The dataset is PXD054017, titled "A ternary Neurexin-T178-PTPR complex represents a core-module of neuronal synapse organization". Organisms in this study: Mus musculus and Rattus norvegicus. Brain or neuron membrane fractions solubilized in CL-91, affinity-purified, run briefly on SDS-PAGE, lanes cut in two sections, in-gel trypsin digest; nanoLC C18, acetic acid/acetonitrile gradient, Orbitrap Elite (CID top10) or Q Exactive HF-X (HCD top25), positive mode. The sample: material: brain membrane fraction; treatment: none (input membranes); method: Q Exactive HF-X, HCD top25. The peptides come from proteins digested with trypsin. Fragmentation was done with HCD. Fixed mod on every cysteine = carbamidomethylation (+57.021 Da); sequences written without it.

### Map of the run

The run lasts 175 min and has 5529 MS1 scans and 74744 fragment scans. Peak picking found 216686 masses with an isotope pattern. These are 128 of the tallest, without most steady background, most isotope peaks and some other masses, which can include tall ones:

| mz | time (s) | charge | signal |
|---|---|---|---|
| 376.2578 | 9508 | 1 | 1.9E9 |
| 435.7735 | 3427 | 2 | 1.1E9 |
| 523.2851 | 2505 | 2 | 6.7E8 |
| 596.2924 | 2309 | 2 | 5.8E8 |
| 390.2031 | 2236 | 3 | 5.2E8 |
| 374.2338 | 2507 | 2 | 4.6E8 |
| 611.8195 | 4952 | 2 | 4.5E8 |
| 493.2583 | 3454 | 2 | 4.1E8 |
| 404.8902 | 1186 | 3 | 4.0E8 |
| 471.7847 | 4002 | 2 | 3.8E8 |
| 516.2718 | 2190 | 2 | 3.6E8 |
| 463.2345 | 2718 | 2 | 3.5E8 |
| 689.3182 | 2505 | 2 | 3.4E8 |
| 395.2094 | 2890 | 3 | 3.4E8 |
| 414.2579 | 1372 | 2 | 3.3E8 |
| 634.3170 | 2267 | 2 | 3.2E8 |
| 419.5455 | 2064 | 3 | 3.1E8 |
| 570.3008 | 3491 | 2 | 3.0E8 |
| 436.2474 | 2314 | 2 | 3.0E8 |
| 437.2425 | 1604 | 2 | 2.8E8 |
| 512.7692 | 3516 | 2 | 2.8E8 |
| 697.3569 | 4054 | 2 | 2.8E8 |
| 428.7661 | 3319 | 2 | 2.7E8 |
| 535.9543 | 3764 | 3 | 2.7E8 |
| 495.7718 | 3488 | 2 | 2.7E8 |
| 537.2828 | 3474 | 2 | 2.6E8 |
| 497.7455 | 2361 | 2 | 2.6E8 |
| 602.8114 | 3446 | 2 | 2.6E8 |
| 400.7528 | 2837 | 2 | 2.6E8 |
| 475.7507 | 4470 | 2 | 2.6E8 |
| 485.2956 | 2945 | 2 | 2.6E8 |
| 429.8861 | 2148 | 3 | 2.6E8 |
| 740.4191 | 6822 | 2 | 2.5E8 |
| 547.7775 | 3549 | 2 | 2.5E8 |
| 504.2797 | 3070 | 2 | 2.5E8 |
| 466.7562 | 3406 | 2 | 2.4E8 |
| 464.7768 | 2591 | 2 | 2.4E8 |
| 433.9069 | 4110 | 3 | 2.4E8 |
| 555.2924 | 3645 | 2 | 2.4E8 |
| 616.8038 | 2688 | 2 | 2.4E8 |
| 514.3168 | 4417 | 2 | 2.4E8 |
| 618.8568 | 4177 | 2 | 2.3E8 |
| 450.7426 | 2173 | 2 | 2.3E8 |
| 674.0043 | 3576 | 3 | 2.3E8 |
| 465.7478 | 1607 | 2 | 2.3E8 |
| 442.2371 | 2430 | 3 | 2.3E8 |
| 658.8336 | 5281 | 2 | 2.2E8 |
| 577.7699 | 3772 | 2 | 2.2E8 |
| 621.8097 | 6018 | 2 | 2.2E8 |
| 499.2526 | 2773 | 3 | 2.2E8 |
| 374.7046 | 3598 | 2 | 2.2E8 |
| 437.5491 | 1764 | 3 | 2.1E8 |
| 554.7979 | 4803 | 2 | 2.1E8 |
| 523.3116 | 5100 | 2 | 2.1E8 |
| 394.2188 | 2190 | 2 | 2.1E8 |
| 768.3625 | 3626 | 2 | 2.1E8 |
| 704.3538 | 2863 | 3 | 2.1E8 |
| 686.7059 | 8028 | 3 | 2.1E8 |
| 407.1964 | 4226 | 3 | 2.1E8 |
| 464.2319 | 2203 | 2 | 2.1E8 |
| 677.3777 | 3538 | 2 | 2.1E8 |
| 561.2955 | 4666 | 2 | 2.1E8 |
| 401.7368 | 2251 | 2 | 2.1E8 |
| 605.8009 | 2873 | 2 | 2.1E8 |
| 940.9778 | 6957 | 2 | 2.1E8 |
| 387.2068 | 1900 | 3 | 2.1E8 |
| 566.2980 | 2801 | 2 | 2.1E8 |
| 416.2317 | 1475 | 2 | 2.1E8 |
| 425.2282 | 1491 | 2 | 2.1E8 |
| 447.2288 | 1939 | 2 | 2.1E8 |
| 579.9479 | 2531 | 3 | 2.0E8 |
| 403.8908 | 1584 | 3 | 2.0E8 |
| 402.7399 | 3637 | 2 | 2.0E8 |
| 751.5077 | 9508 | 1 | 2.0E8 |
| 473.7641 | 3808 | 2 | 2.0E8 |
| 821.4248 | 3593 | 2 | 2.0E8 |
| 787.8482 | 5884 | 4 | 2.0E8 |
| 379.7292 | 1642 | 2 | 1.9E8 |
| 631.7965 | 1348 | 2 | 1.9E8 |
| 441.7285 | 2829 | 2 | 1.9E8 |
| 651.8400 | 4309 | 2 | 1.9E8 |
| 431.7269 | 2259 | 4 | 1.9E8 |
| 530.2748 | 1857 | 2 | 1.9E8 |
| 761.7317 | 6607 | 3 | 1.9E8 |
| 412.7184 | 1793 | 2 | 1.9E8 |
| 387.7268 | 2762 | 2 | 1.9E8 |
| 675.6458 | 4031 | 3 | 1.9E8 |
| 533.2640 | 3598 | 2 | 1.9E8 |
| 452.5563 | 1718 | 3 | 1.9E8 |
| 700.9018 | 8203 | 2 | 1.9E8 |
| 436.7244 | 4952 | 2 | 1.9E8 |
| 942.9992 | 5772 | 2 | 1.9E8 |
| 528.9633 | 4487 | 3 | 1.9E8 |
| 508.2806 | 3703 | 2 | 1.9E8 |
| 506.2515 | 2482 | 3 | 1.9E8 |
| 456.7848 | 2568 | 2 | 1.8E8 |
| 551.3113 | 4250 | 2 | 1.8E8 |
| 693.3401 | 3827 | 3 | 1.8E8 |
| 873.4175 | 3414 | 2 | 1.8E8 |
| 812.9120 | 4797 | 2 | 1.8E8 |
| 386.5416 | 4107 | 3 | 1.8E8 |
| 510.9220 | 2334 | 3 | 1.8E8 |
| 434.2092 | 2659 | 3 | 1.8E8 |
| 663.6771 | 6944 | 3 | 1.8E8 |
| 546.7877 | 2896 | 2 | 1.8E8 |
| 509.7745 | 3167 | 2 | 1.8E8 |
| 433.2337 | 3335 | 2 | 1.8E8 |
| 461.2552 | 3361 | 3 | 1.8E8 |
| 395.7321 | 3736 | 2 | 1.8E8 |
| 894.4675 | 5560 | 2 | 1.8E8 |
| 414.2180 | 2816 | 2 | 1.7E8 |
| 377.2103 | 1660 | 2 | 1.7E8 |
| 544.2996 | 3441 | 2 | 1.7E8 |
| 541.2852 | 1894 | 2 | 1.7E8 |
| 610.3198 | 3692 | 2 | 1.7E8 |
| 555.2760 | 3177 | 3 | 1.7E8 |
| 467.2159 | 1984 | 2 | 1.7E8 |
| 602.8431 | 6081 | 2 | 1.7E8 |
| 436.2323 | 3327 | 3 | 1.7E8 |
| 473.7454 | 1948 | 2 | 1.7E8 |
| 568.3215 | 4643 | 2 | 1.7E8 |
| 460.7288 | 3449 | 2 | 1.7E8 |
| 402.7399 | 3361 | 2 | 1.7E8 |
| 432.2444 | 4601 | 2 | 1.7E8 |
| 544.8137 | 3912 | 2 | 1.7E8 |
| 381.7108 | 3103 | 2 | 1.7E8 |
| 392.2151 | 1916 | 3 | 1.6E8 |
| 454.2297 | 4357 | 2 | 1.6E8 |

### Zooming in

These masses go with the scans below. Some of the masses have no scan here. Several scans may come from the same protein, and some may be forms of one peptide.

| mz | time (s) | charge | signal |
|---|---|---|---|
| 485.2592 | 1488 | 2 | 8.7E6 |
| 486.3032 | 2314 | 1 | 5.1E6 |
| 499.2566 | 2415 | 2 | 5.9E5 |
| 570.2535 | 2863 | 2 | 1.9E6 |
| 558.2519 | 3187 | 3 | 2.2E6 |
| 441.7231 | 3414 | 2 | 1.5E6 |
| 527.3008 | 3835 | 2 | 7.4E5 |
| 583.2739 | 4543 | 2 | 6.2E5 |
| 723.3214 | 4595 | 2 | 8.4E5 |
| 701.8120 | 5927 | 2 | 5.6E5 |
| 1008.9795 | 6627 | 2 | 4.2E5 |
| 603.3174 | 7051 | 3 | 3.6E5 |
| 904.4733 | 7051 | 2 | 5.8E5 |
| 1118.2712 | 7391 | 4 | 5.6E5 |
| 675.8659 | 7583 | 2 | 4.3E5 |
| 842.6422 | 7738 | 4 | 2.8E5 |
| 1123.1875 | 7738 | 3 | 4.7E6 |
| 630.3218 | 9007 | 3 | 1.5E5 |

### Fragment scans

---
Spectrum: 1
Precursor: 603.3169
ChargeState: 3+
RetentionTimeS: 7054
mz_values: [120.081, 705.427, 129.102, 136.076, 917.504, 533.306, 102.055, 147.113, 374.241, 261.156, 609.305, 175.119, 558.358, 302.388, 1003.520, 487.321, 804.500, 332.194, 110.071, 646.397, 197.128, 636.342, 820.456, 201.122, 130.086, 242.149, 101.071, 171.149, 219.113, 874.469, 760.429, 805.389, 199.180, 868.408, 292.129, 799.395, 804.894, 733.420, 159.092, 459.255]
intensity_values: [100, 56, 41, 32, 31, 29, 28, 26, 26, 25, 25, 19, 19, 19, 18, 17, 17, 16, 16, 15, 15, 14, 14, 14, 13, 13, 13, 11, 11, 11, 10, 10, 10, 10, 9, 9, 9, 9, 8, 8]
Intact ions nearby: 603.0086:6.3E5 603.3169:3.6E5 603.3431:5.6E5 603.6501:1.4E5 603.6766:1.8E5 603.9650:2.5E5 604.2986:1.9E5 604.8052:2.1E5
Fragment assignments:
  175.119 y1
  533.306 y5
  646.397 y6
  733.420 y7
  820.456 y8
  917.504 y9
  459.255 y9++
  101.071 imm(Q)
  136.076 imm(Y)
Top hit: NMLQYQLPSSLSSLAR [probable, 90%]
From: Phospholipid-transporting ATPase ABCA1 (Abca1, P41233)
Apparently also in the isolation window: KYQILNNEVFAILNK [z=3] - y1 147.113, y2 261.156, y3 374.241, y4 487.321, y5 558.358, y6 705.427, b6 760.429, y7 804.500, b7 874.469, b8 1003.520

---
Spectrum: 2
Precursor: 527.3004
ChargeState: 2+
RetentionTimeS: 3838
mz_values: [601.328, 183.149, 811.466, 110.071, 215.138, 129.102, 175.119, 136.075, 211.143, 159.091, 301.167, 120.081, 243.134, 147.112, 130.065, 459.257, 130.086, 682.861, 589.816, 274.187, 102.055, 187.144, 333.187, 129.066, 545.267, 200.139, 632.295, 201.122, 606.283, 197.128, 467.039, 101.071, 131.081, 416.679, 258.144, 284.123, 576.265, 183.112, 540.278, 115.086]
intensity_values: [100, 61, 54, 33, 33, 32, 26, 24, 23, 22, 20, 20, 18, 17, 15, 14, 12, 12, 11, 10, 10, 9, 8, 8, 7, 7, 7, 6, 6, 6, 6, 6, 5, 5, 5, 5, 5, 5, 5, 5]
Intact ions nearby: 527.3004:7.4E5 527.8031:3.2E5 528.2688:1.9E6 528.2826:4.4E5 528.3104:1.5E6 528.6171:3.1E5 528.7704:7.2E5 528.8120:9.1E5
Fragment assignments:
  175.119 y1
  274.187 y2
  601.328 y5
  301.167 y5++
  811.466 y7
  243.134 b2
  215.138 a2
  102.055 imm(E)
Top hit: LEPIPTEVR [secure, 99%]
From: Phospholipid-transporting ATPase ABCA1 (Abca1, P41233)

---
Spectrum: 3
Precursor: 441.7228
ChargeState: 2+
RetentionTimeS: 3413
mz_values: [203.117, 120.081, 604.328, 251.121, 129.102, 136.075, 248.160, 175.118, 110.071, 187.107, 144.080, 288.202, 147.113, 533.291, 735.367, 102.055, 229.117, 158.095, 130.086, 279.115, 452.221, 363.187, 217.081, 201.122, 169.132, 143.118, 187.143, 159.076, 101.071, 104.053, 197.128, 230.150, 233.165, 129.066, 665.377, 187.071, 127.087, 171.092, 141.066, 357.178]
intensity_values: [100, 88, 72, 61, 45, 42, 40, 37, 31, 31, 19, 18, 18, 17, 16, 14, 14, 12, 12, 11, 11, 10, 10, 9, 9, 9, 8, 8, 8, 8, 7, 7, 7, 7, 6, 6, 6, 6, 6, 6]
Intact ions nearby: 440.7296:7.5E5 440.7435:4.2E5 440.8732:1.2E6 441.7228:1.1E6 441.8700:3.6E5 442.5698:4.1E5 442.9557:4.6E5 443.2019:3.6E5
Fragment assignments:
  147.113 y1
  248.160 y2
  363.187 y3
  533.291 y5
  604.328 y6
  735.367 y7
  279.115 b2
  129.102 y1-H2O
  130.086 y1-NH3
  230.150 y2-H2O
  251.121 a2
  101.071 internal-AG-CO
  129.066 internal-AG
  201.122 internal-LD-CO
  217.081 internal-DT
  229.117 internal-LD
  357.178 internal-AGLD
  104.053 imm(M)
  120.081 imm(F)
Top hit: FMAGLDTK [secure, 99%]
From: Phospholipid-transporting ATPase ABCA1 (Abca1, P41233)

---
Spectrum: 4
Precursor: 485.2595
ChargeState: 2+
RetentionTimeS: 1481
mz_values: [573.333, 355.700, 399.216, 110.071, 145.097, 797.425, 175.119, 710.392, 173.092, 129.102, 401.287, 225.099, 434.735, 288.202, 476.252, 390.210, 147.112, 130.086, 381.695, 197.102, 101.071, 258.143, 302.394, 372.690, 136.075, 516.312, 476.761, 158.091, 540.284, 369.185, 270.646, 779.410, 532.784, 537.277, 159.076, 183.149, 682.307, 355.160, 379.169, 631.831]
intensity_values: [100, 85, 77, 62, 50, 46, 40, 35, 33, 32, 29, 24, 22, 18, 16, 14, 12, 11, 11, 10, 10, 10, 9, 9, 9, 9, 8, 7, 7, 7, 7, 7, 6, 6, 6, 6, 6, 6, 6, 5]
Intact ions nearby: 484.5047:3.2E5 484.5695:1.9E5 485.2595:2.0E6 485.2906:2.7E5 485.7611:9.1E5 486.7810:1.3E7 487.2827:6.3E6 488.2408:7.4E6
Fragment assignments:
  175.119 y1
  288.202 y2
  401.287 y3
  516.312 y4
  573.333 y5
  710.392 y6
  355.700 y6++
  797.425 y7
  399.216 y7++
  434.735 y8++
  173.092 b2
  682.307 b7
  158.091 y1-NH3
  779.410 y7-H2O
  390.210 y7-H2O++
  379.169 b4-H2O
  145.097 a2
  476.252 prec-H2O++
  159.076 internal-AS
  197.102 internal-SH-CO
  225.099 internal-SH
  110.071 imm(H)
  476.761 prec-H2O++ isotope
Top hit: TASHGDLIR [secure, 99%]
From: Seizure 6-like protein 2 (Sez6l2, Q4V9Z5)

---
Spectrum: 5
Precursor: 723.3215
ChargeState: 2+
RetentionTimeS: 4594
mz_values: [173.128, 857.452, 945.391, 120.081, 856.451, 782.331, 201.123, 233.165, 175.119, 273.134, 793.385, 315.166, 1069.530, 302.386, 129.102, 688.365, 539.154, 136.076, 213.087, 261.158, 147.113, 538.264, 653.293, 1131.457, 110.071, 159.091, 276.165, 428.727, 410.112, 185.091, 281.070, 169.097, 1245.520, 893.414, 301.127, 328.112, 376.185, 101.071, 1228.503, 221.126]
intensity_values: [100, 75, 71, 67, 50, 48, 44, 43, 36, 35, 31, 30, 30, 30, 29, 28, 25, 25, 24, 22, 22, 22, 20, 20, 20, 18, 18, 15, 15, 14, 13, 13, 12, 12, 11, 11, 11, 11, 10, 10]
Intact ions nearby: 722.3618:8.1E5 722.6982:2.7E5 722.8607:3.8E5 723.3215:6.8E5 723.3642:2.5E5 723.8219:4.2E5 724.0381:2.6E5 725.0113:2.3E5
Fragment assignments:
  147.113 y1
  538.264 y4
  653.293 y5
  782.331 y6
  945.391 y7
  1131.457 y8
  1245.520 y9
  201.123 b2
  315.166 b3
  129.102 y1-H2O
  1228.503 y9-NH3
  173.128 a2
  136.076 imm(Y)
  159.091 imm(W)
Top hit: SLNWYEDNNYK [secure, 99%]
From: Phospholipid-transporting ATPase ABCA1 (Abca1, P41233)

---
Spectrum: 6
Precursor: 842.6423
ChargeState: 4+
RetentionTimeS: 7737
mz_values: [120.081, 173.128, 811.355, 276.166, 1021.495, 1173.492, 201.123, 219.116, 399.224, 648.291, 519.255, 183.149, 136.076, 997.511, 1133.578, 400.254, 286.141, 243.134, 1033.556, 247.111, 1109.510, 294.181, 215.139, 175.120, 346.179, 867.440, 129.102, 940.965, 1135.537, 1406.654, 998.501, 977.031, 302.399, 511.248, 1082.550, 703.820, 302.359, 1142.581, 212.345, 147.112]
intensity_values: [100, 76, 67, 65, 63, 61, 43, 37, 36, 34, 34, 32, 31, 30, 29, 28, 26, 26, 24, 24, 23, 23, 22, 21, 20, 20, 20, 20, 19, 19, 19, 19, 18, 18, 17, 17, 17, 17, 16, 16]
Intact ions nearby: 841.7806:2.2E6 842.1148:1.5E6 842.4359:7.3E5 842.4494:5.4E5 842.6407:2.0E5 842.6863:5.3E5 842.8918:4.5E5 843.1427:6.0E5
Fragment assignments:
  175.120 y1
  276.166 y2
  519.255 y5
  648.291 y6
  811.355 y7
  1021.495 y9
  511.248 y9++
  1135.537 y10
  201.123 b2
  173.128 a2
  215.139 internal-IT
  399.224 internal-SPIT
  120.081 imm(F)
  136.076 imm(Y)
Top hit: SLFGFSGSHSYSPITVESDFSNPLYEAGDTR [probable, 90%]
From: Seizure 6-like protein 2 (Sez6l2, Q4V9Z5)

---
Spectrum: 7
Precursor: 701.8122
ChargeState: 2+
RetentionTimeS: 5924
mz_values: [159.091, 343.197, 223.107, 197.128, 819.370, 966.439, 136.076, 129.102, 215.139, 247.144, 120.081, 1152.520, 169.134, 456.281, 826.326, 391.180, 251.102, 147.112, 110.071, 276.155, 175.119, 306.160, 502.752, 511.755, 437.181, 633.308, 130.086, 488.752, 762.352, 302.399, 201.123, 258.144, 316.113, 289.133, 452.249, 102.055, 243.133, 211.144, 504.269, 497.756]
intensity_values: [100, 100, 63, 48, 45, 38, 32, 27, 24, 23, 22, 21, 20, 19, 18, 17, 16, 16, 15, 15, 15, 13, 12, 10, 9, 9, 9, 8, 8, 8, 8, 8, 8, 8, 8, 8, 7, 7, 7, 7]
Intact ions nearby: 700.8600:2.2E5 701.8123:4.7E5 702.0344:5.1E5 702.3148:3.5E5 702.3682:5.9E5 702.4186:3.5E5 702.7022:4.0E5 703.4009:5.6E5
Fragment assignments:
  147.112 y1
  276.155 y2
  391.180 y3
  504.269 y4
  633.308 y5
  762.352 y6
  819.370 y7
  966.439 y8
  1152.520 y9
  251.102 b2
  437.181 b3
  129.102 y1-H2O
  130.086 y1-NH3
  258.144 y2-H2O
  223.107 a2
  215.139 internal-EI-CO
  243.133 internal-EI
  316.113 internal-GEE
  102.055 imm(E)
  120.081 imm(F)
  136.076 imm(Y)
  159.091 imm(W)
Top hit: SYWFGEEIDEK [secure, 99%]
From: Phospholipid-transporting ATPase ABCA1 (Abca1, P41233)

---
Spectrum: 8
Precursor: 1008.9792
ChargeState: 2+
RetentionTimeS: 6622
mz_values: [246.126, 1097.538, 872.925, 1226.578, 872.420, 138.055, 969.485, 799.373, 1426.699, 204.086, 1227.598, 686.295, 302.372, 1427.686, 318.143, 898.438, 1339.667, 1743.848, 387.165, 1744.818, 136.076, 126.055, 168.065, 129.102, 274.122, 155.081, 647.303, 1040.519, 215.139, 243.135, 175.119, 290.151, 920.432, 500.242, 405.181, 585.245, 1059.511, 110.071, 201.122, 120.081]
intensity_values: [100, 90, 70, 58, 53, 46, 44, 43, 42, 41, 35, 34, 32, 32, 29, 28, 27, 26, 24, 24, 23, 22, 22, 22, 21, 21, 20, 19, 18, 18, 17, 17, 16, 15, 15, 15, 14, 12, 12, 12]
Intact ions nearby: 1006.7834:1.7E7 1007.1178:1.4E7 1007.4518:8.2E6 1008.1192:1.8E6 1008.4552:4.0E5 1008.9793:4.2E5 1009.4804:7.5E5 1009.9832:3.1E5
Fragment assignments:
  175.119 y1
  585.245 y4
  686.295 y5
  799.373 y6
  898.438 y7
  969.485 y8
  1040.519 y9
  1097.538 y10
  1226.578 y11
  1339.667 y12
  1426.699 y13
  1743.848 y16
  872.420 y16++
  274.122 b2
  920.432 b8
  246.126 a2
  155.081 internal-PG
  201.122 internal-SL
  215.139 internal-LT
  243.135 internal-LE
  318.143 internal-PGY
  405.181 internal-PGYS
  647.303 internal-PGYSLE
  136.076 imm(Y)
  872.925 y16++ isotope
  1227.598 y11 isotope
  1427.686 y13 isotope
Top hit: CLPGYSLEGAAVLTCYSR [secure, 99%]
From: Seizure 6-like protein 2 (Sez6l2, Q4V9Z5)

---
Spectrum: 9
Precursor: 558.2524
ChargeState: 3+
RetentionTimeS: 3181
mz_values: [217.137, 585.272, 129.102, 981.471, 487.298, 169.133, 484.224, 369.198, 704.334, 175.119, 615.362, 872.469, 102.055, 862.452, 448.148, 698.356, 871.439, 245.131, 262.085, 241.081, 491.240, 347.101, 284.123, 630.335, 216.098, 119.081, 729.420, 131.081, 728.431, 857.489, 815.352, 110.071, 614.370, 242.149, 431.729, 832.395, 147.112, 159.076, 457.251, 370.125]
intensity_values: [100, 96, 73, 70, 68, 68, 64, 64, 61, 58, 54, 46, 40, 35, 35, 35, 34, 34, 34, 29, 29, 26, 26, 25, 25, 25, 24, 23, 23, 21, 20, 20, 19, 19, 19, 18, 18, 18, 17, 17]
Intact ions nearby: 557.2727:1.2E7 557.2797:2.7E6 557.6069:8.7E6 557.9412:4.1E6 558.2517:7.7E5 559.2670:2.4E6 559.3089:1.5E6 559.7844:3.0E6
Fragment assignments:
  175.119 y1
  369.198 y3
  484.224 y4
  585.272 y5
  698.356 y6
  981.471 y9
  491.240 y9++
  245.131 b2
  217.137 a2
  284.123 internal-ADP
  347.101 internal-CAD
  448.148 internal-TCAD
  102.055 imm(E)
  110.071 imm(H)
Top hit: IMTCADPGEITN(deam)GHR [secure, 99%]
From: Seizure 6-like protein 2 (Sez6l2, Q4V9Z5)

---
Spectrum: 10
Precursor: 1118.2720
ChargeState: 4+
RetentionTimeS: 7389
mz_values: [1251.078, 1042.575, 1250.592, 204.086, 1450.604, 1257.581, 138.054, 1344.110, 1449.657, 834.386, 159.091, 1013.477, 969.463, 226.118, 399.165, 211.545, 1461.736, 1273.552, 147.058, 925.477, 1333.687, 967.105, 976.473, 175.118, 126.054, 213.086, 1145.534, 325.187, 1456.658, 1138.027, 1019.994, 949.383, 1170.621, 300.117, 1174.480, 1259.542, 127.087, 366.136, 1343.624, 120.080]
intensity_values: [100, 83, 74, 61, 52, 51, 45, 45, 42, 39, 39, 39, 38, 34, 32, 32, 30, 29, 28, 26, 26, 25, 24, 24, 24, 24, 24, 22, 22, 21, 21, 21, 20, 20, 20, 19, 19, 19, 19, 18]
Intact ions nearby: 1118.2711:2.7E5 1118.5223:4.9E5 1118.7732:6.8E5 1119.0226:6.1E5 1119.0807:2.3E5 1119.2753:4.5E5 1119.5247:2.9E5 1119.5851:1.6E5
Fragment assignments:
  175.118 y1
  925.477 y7
  969.463 y16++
  1138.027 y19++
  1250.592 y21++
  1343.624 y22++
  1449.657 y24++
  949.383 b9
  1174.480 b12
  1273.552 b13
  226.118 internal-PAG
  300.117 internal-SPD
  325.187 internal-PAGV
  399.165 internal-PDW
  159.091 imm(W)
  1251.078 y21++ isotope
  1344.110 y22++ isotope
Top hit: AMCGGE(me)LSEPAGVVLSPDWPQSYSPGQDCVWGLHVQEEKR [outside chance, 20%]; else AMCGGELSE(me)PAGVVLSPDWPQSYSPGQDCVWGLHVQEEKR [outside chance, 20%]; else something unlisted [uncertain, 60%]
Positional isomers that this scan does not fully resolve.
From: Seizure 6-like protein 2 (Sez6l2, Q4V9Z5), if the peptide is right

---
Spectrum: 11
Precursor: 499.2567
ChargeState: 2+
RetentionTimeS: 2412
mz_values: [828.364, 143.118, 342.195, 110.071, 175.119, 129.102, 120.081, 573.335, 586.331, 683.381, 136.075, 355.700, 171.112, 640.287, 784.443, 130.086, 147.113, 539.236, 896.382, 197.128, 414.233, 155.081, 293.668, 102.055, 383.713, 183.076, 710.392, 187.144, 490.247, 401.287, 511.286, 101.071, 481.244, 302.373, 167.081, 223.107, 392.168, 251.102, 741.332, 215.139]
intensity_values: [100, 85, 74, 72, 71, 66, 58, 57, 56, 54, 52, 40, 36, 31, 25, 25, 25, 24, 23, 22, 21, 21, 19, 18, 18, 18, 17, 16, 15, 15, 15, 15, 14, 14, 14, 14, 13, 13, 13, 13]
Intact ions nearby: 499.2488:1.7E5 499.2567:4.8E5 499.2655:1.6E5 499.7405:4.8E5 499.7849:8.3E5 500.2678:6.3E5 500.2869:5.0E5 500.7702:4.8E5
Compared with scan 4, this peptide measures about 27.99 Da heavier. Recurring here: scan 4's y1, y3, y5, y6 and y6++.
Fragment assignments:
  175.119 y1
  401.287 y3
  573.335 y5
  710.392 y6
  355.700 y6++
  183.076 b2-H2O
  102.055 a1
  490.247 prec-H2O++
  110.071 imm(H)
Top hit: (fo)-TASHGDLIR [favoured, 65%]; else TAS(fo)HGDLIR [outside chance, 20%]; else something unlisted [outside chance, 15%]
Positional isomers that this scan does not fully resolve.
From: Seizure 6-like protein 2 (Sez6l2, Q4V9Z5)

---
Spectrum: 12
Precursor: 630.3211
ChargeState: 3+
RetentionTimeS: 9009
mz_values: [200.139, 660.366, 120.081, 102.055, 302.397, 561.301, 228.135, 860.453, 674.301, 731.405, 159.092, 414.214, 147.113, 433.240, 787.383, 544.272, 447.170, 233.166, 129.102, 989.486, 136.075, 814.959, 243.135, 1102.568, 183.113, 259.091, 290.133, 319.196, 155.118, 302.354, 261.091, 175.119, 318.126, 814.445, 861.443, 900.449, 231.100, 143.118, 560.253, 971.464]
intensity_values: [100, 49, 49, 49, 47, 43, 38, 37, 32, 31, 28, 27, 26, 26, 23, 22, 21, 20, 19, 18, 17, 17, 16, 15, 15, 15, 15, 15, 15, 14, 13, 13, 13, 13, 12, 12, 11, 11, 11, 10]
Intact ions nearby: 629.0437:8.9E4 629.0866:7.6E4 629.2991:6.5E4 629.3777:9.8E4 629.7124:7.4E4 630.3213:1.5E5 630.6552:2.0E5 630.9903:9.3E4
Fragment assignments:
  147.113 y1
  319.196 y3
  433.240 y4
  561.301 y5
  660.366 y6
  731.405 y7
  860.453 y8
  989.486 y9
  1102.568 y10
  228.135 b2
  414.214 b3
  674.301 b5
  787.383 b6
  900.449 b7
  129.102 y1-H2O
  544.272 y5-NH3
  971.464 y9-H2O
  200.139 a2
  231.100 internal-EE-CO
  243.135 internal-EL
  259.091 internal-EE
  261.091 internal-ME
  290.133 internal-WM-CO
  318.126 internal-WM
  447.170 internal-WME
  560.253 internal-IWME
  102.055 imm(E)
  159.092 imm(W)
  861.443 y8 isotope
Top hit: NIWMELLEEAVQNATK [secure, 99%]
From: Rho guanine nucleotide exchange factor 11 (Arhgef11, Q68FM7)

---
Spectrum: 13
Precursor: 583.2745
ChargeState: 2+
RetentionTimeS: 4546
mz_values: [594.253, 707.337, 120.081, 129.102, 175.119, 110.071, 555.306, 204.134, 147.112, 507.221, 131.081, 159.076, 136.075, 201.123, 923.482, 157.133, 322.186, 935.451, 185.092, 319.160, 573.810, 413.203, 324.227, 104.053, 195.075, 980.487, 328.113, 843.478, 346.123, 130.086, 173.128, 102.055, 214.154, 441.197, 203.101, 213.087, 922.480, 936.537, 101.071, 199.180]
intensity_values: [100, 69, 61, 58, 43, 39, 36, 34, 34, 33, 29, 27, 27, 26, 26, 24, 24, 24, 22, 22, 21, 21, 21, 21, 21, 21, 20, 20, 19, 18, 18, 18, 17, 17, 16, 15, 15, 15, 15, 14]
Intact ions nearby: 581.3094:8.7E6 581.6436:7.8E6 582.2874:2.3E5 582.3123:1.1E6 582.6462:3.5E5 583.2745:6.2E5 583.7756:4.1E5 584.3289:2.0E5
Fragment assignments:
  147.112 y1
  204.134 y2
  319.160 y3
  507.221 y5
  594.253 y6
  707.337 y7
  935.451 y9
  346.123 b3
  129.102 y1-H2O
  130.086 y1-NH3
  213.087 b2-H2O
  328.113 b3-H2O
  441.197 b4-H2O
  102.055 a1
  203.101 a2
  173.128 internal-LS-CO
  201.123 internal-LS
  104.053 imm(M)
Top hit: ETDLLSGMDGK [secure, 99%]
From: Phospholipid-transporting ATPase ABCA1 (Abca1, P41233)

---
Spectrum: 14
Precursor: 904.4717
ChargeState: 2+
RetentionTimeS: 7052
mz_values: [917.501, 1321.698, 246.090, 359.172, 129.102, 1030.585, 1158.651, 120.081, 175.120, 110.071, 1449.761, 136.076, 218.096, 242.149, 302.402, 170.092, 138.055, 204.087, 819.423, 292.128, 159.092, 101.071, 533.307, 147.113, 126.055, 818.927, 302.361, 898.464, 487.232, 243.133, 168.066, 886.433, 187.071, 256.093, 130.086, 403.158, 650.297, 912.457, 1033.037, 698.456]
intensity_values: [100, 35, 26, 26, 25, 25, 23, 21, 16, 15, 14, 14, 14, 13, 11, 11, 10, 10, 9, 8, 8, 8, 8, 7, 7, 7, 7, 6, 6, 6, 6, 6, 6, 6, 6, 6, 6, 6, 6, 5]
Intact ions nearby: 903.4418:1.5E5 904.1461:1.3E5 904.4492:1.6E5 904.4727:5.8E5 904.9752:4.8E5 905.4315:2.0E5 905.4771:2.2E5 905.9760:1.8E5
Same neutral mass as scan 1, at another charge and at about the same time. The peaks in common include that scan's y1, y5 and y9.
Fragment assignments:
  175.120 y1
  533.307 y5
  917.501 y9
  1030.585 y10
  1158.651 y11
  1321.698 y12
  246.090 b2
  359.172 b3
  487.232 b4
  650.297 b5
  218.096 a2
  242.149 internal-LQ
  292.128 internal-QY
  101.071 imm(Q)
  136.076 imm(Y)
Top hit: NMLQYQLPSSLSSLAR [secure, 99%]
From: Phospholipid-transporting ATPase ABCA1 (Abca1, P41233)

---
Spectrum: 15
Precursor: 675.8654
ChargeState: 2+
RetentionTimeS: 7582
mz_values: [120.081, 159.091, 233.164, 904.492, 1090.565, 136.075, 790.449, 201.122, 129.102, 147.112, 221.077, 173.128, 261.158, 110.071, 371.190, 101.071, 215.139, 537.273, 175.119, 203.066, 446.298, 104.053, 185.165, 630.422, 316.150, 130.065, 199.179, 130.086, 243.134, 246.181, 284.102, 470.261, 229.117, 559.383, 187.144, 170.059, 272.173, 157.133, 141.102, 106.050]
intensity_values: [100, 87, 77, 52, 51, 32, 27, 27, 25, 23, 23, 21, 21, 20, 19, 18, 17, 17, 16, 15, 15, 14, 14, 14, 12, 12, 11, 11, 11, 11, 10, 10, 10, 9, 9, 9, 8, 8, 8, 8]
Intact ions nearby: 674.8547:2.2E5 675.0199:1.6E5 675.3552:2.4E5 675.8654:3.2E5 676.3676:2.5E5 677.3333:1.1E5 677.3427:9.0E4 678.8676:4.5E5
Fragment assignments:
  147.112 y1
  246.181 y2
  446.298 y4
  559.383 y5
  630.422 y6
  790.449 y7
  904.492 y8
  1090.565 y9
  261.158 b2
  129.102 y1-H2O
  130.086 y1-NH3
  537.273 y9-NH3++
  233.164 a2
  173.128 internal-LS-CO
  201.122 internal-LS
  120.081 imm(F)
  159.091 imm(W)
Top hit: FLWNCALSIVK [secure, 99%]
From: Phospholipid-transporting ATPase ABCA1 (Abca1, P41233)

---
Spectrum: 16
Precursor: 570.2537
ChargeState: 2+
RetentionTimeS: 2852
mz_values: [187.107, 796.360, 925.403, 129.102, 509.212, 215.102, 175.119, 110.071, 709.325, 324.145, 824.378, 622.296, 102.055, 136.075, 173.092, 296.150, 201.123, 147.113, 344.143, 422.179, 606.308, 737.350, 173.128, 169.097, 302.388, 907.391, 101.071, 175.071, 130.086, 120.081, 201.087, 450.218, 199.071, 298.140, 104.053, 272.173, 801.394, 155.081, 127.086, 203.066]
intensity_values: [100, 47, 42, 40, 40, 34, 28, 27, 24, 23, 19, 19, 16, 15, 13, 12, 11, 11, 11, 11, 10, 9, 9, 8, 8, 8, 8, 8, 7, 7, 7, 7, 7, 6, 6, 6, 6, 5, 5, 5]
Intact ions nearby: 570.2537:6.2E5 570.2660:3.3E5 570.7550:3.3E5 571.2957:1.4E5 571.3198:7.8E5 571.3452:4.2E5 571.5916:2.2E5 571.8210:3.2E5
Fragment assignments:
  175.119 y1
  422.179 y3
  509.212 y4
  622.296 y5
  709.325 y6
  796.360 y7
  925.403 y8
  215.102 b2
  344.143 b3
  907.391 y8-H2O
  187.107 a2
  173.128 internal-SL-CO
  175.071 internal-SS
  201.123 internal-SL
  102.055 imm(E)
Top hit: DVESSLSSCR [secure, 99%]
From: Phospholipid-transporting ATPase ABCA1 (Abca1, P41233)

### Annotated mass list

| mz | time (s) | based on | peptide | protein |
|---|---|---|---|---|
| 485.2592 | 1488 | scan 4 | TASHGDLIR | Sez6l2 |
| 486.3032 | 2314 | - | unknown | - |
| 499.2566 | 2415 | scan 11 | (fo)-TASHGDLIR (site uncertain) | Sez6l2 |
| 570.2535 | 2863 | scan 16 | DVESSLSSCR | Abca1 |
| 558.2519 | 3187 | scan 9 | IMTCADPGEITN(deam)GHR | Sez6l2 |
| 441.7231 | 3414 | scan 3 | FMAGLDTK | Abca1 |
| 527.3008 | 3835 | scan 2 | LEPIPTEVR | Abca1 |
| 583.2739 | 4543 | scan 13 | ETDLLSGMDGK | Abca1 |
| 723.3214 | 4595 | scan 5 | SLNWYEDNNYK | Abca1 |
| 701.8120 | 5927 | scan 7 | SYWFGEEIDEK | Abca1 |
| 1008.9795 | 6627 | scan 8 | CLPGYSLEGAAVLTCYSR | Sez6l2 |
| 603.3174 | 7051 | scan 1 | NMLQYQLPSSLSSLAR | Abca1 |
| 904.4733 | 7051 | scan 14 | NMLQYQLPSSLSSLAR | Abca1 |
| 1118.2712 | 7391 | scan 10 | AMCGGE(me)LSEPAGVVLSPDWPQSYSPGQDCVWGLHVQEEKR (only a guess) | Sez6l2, if the peptide is right |
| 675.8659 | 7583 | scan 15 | FLWNCALSIVK | Abca1 |
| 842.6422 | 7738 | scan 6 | SLFGFSGSHSYSPITVESDFSNPLYEAGDTR | Sez6l2 |
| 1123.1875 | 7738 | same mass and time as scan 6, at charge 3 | SLFGFSGSHSYSPITVESDFSNPLYEAGDTR | Sez6l2 |
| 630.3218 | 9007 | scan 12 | NIWMELLEEAVQNATK | Arhgef11 |

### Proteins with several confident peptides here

- Scans 1, 2, 3, 5, 7, 13, 14, 15 and 16: 8 peptides of Phospholipid-transporting ATPase ABCA1 (Abca1, P41233). These scans cover residues 321-331, 510-518, 863-873, 1134-1143, 1304-1314, 1580-1587, 2082-2092 and 2174-2189 of its 2261 residues.
- Scans 4, 6, 8, 9 and 11: 4 peptides of Seizure 6-like protein 2 (Sez6l2, Q4V9Z5). These scans cover residues 656-664, 702-716, 733-750 and 874-904 of its 910 residues. Scan 10 may belong here too.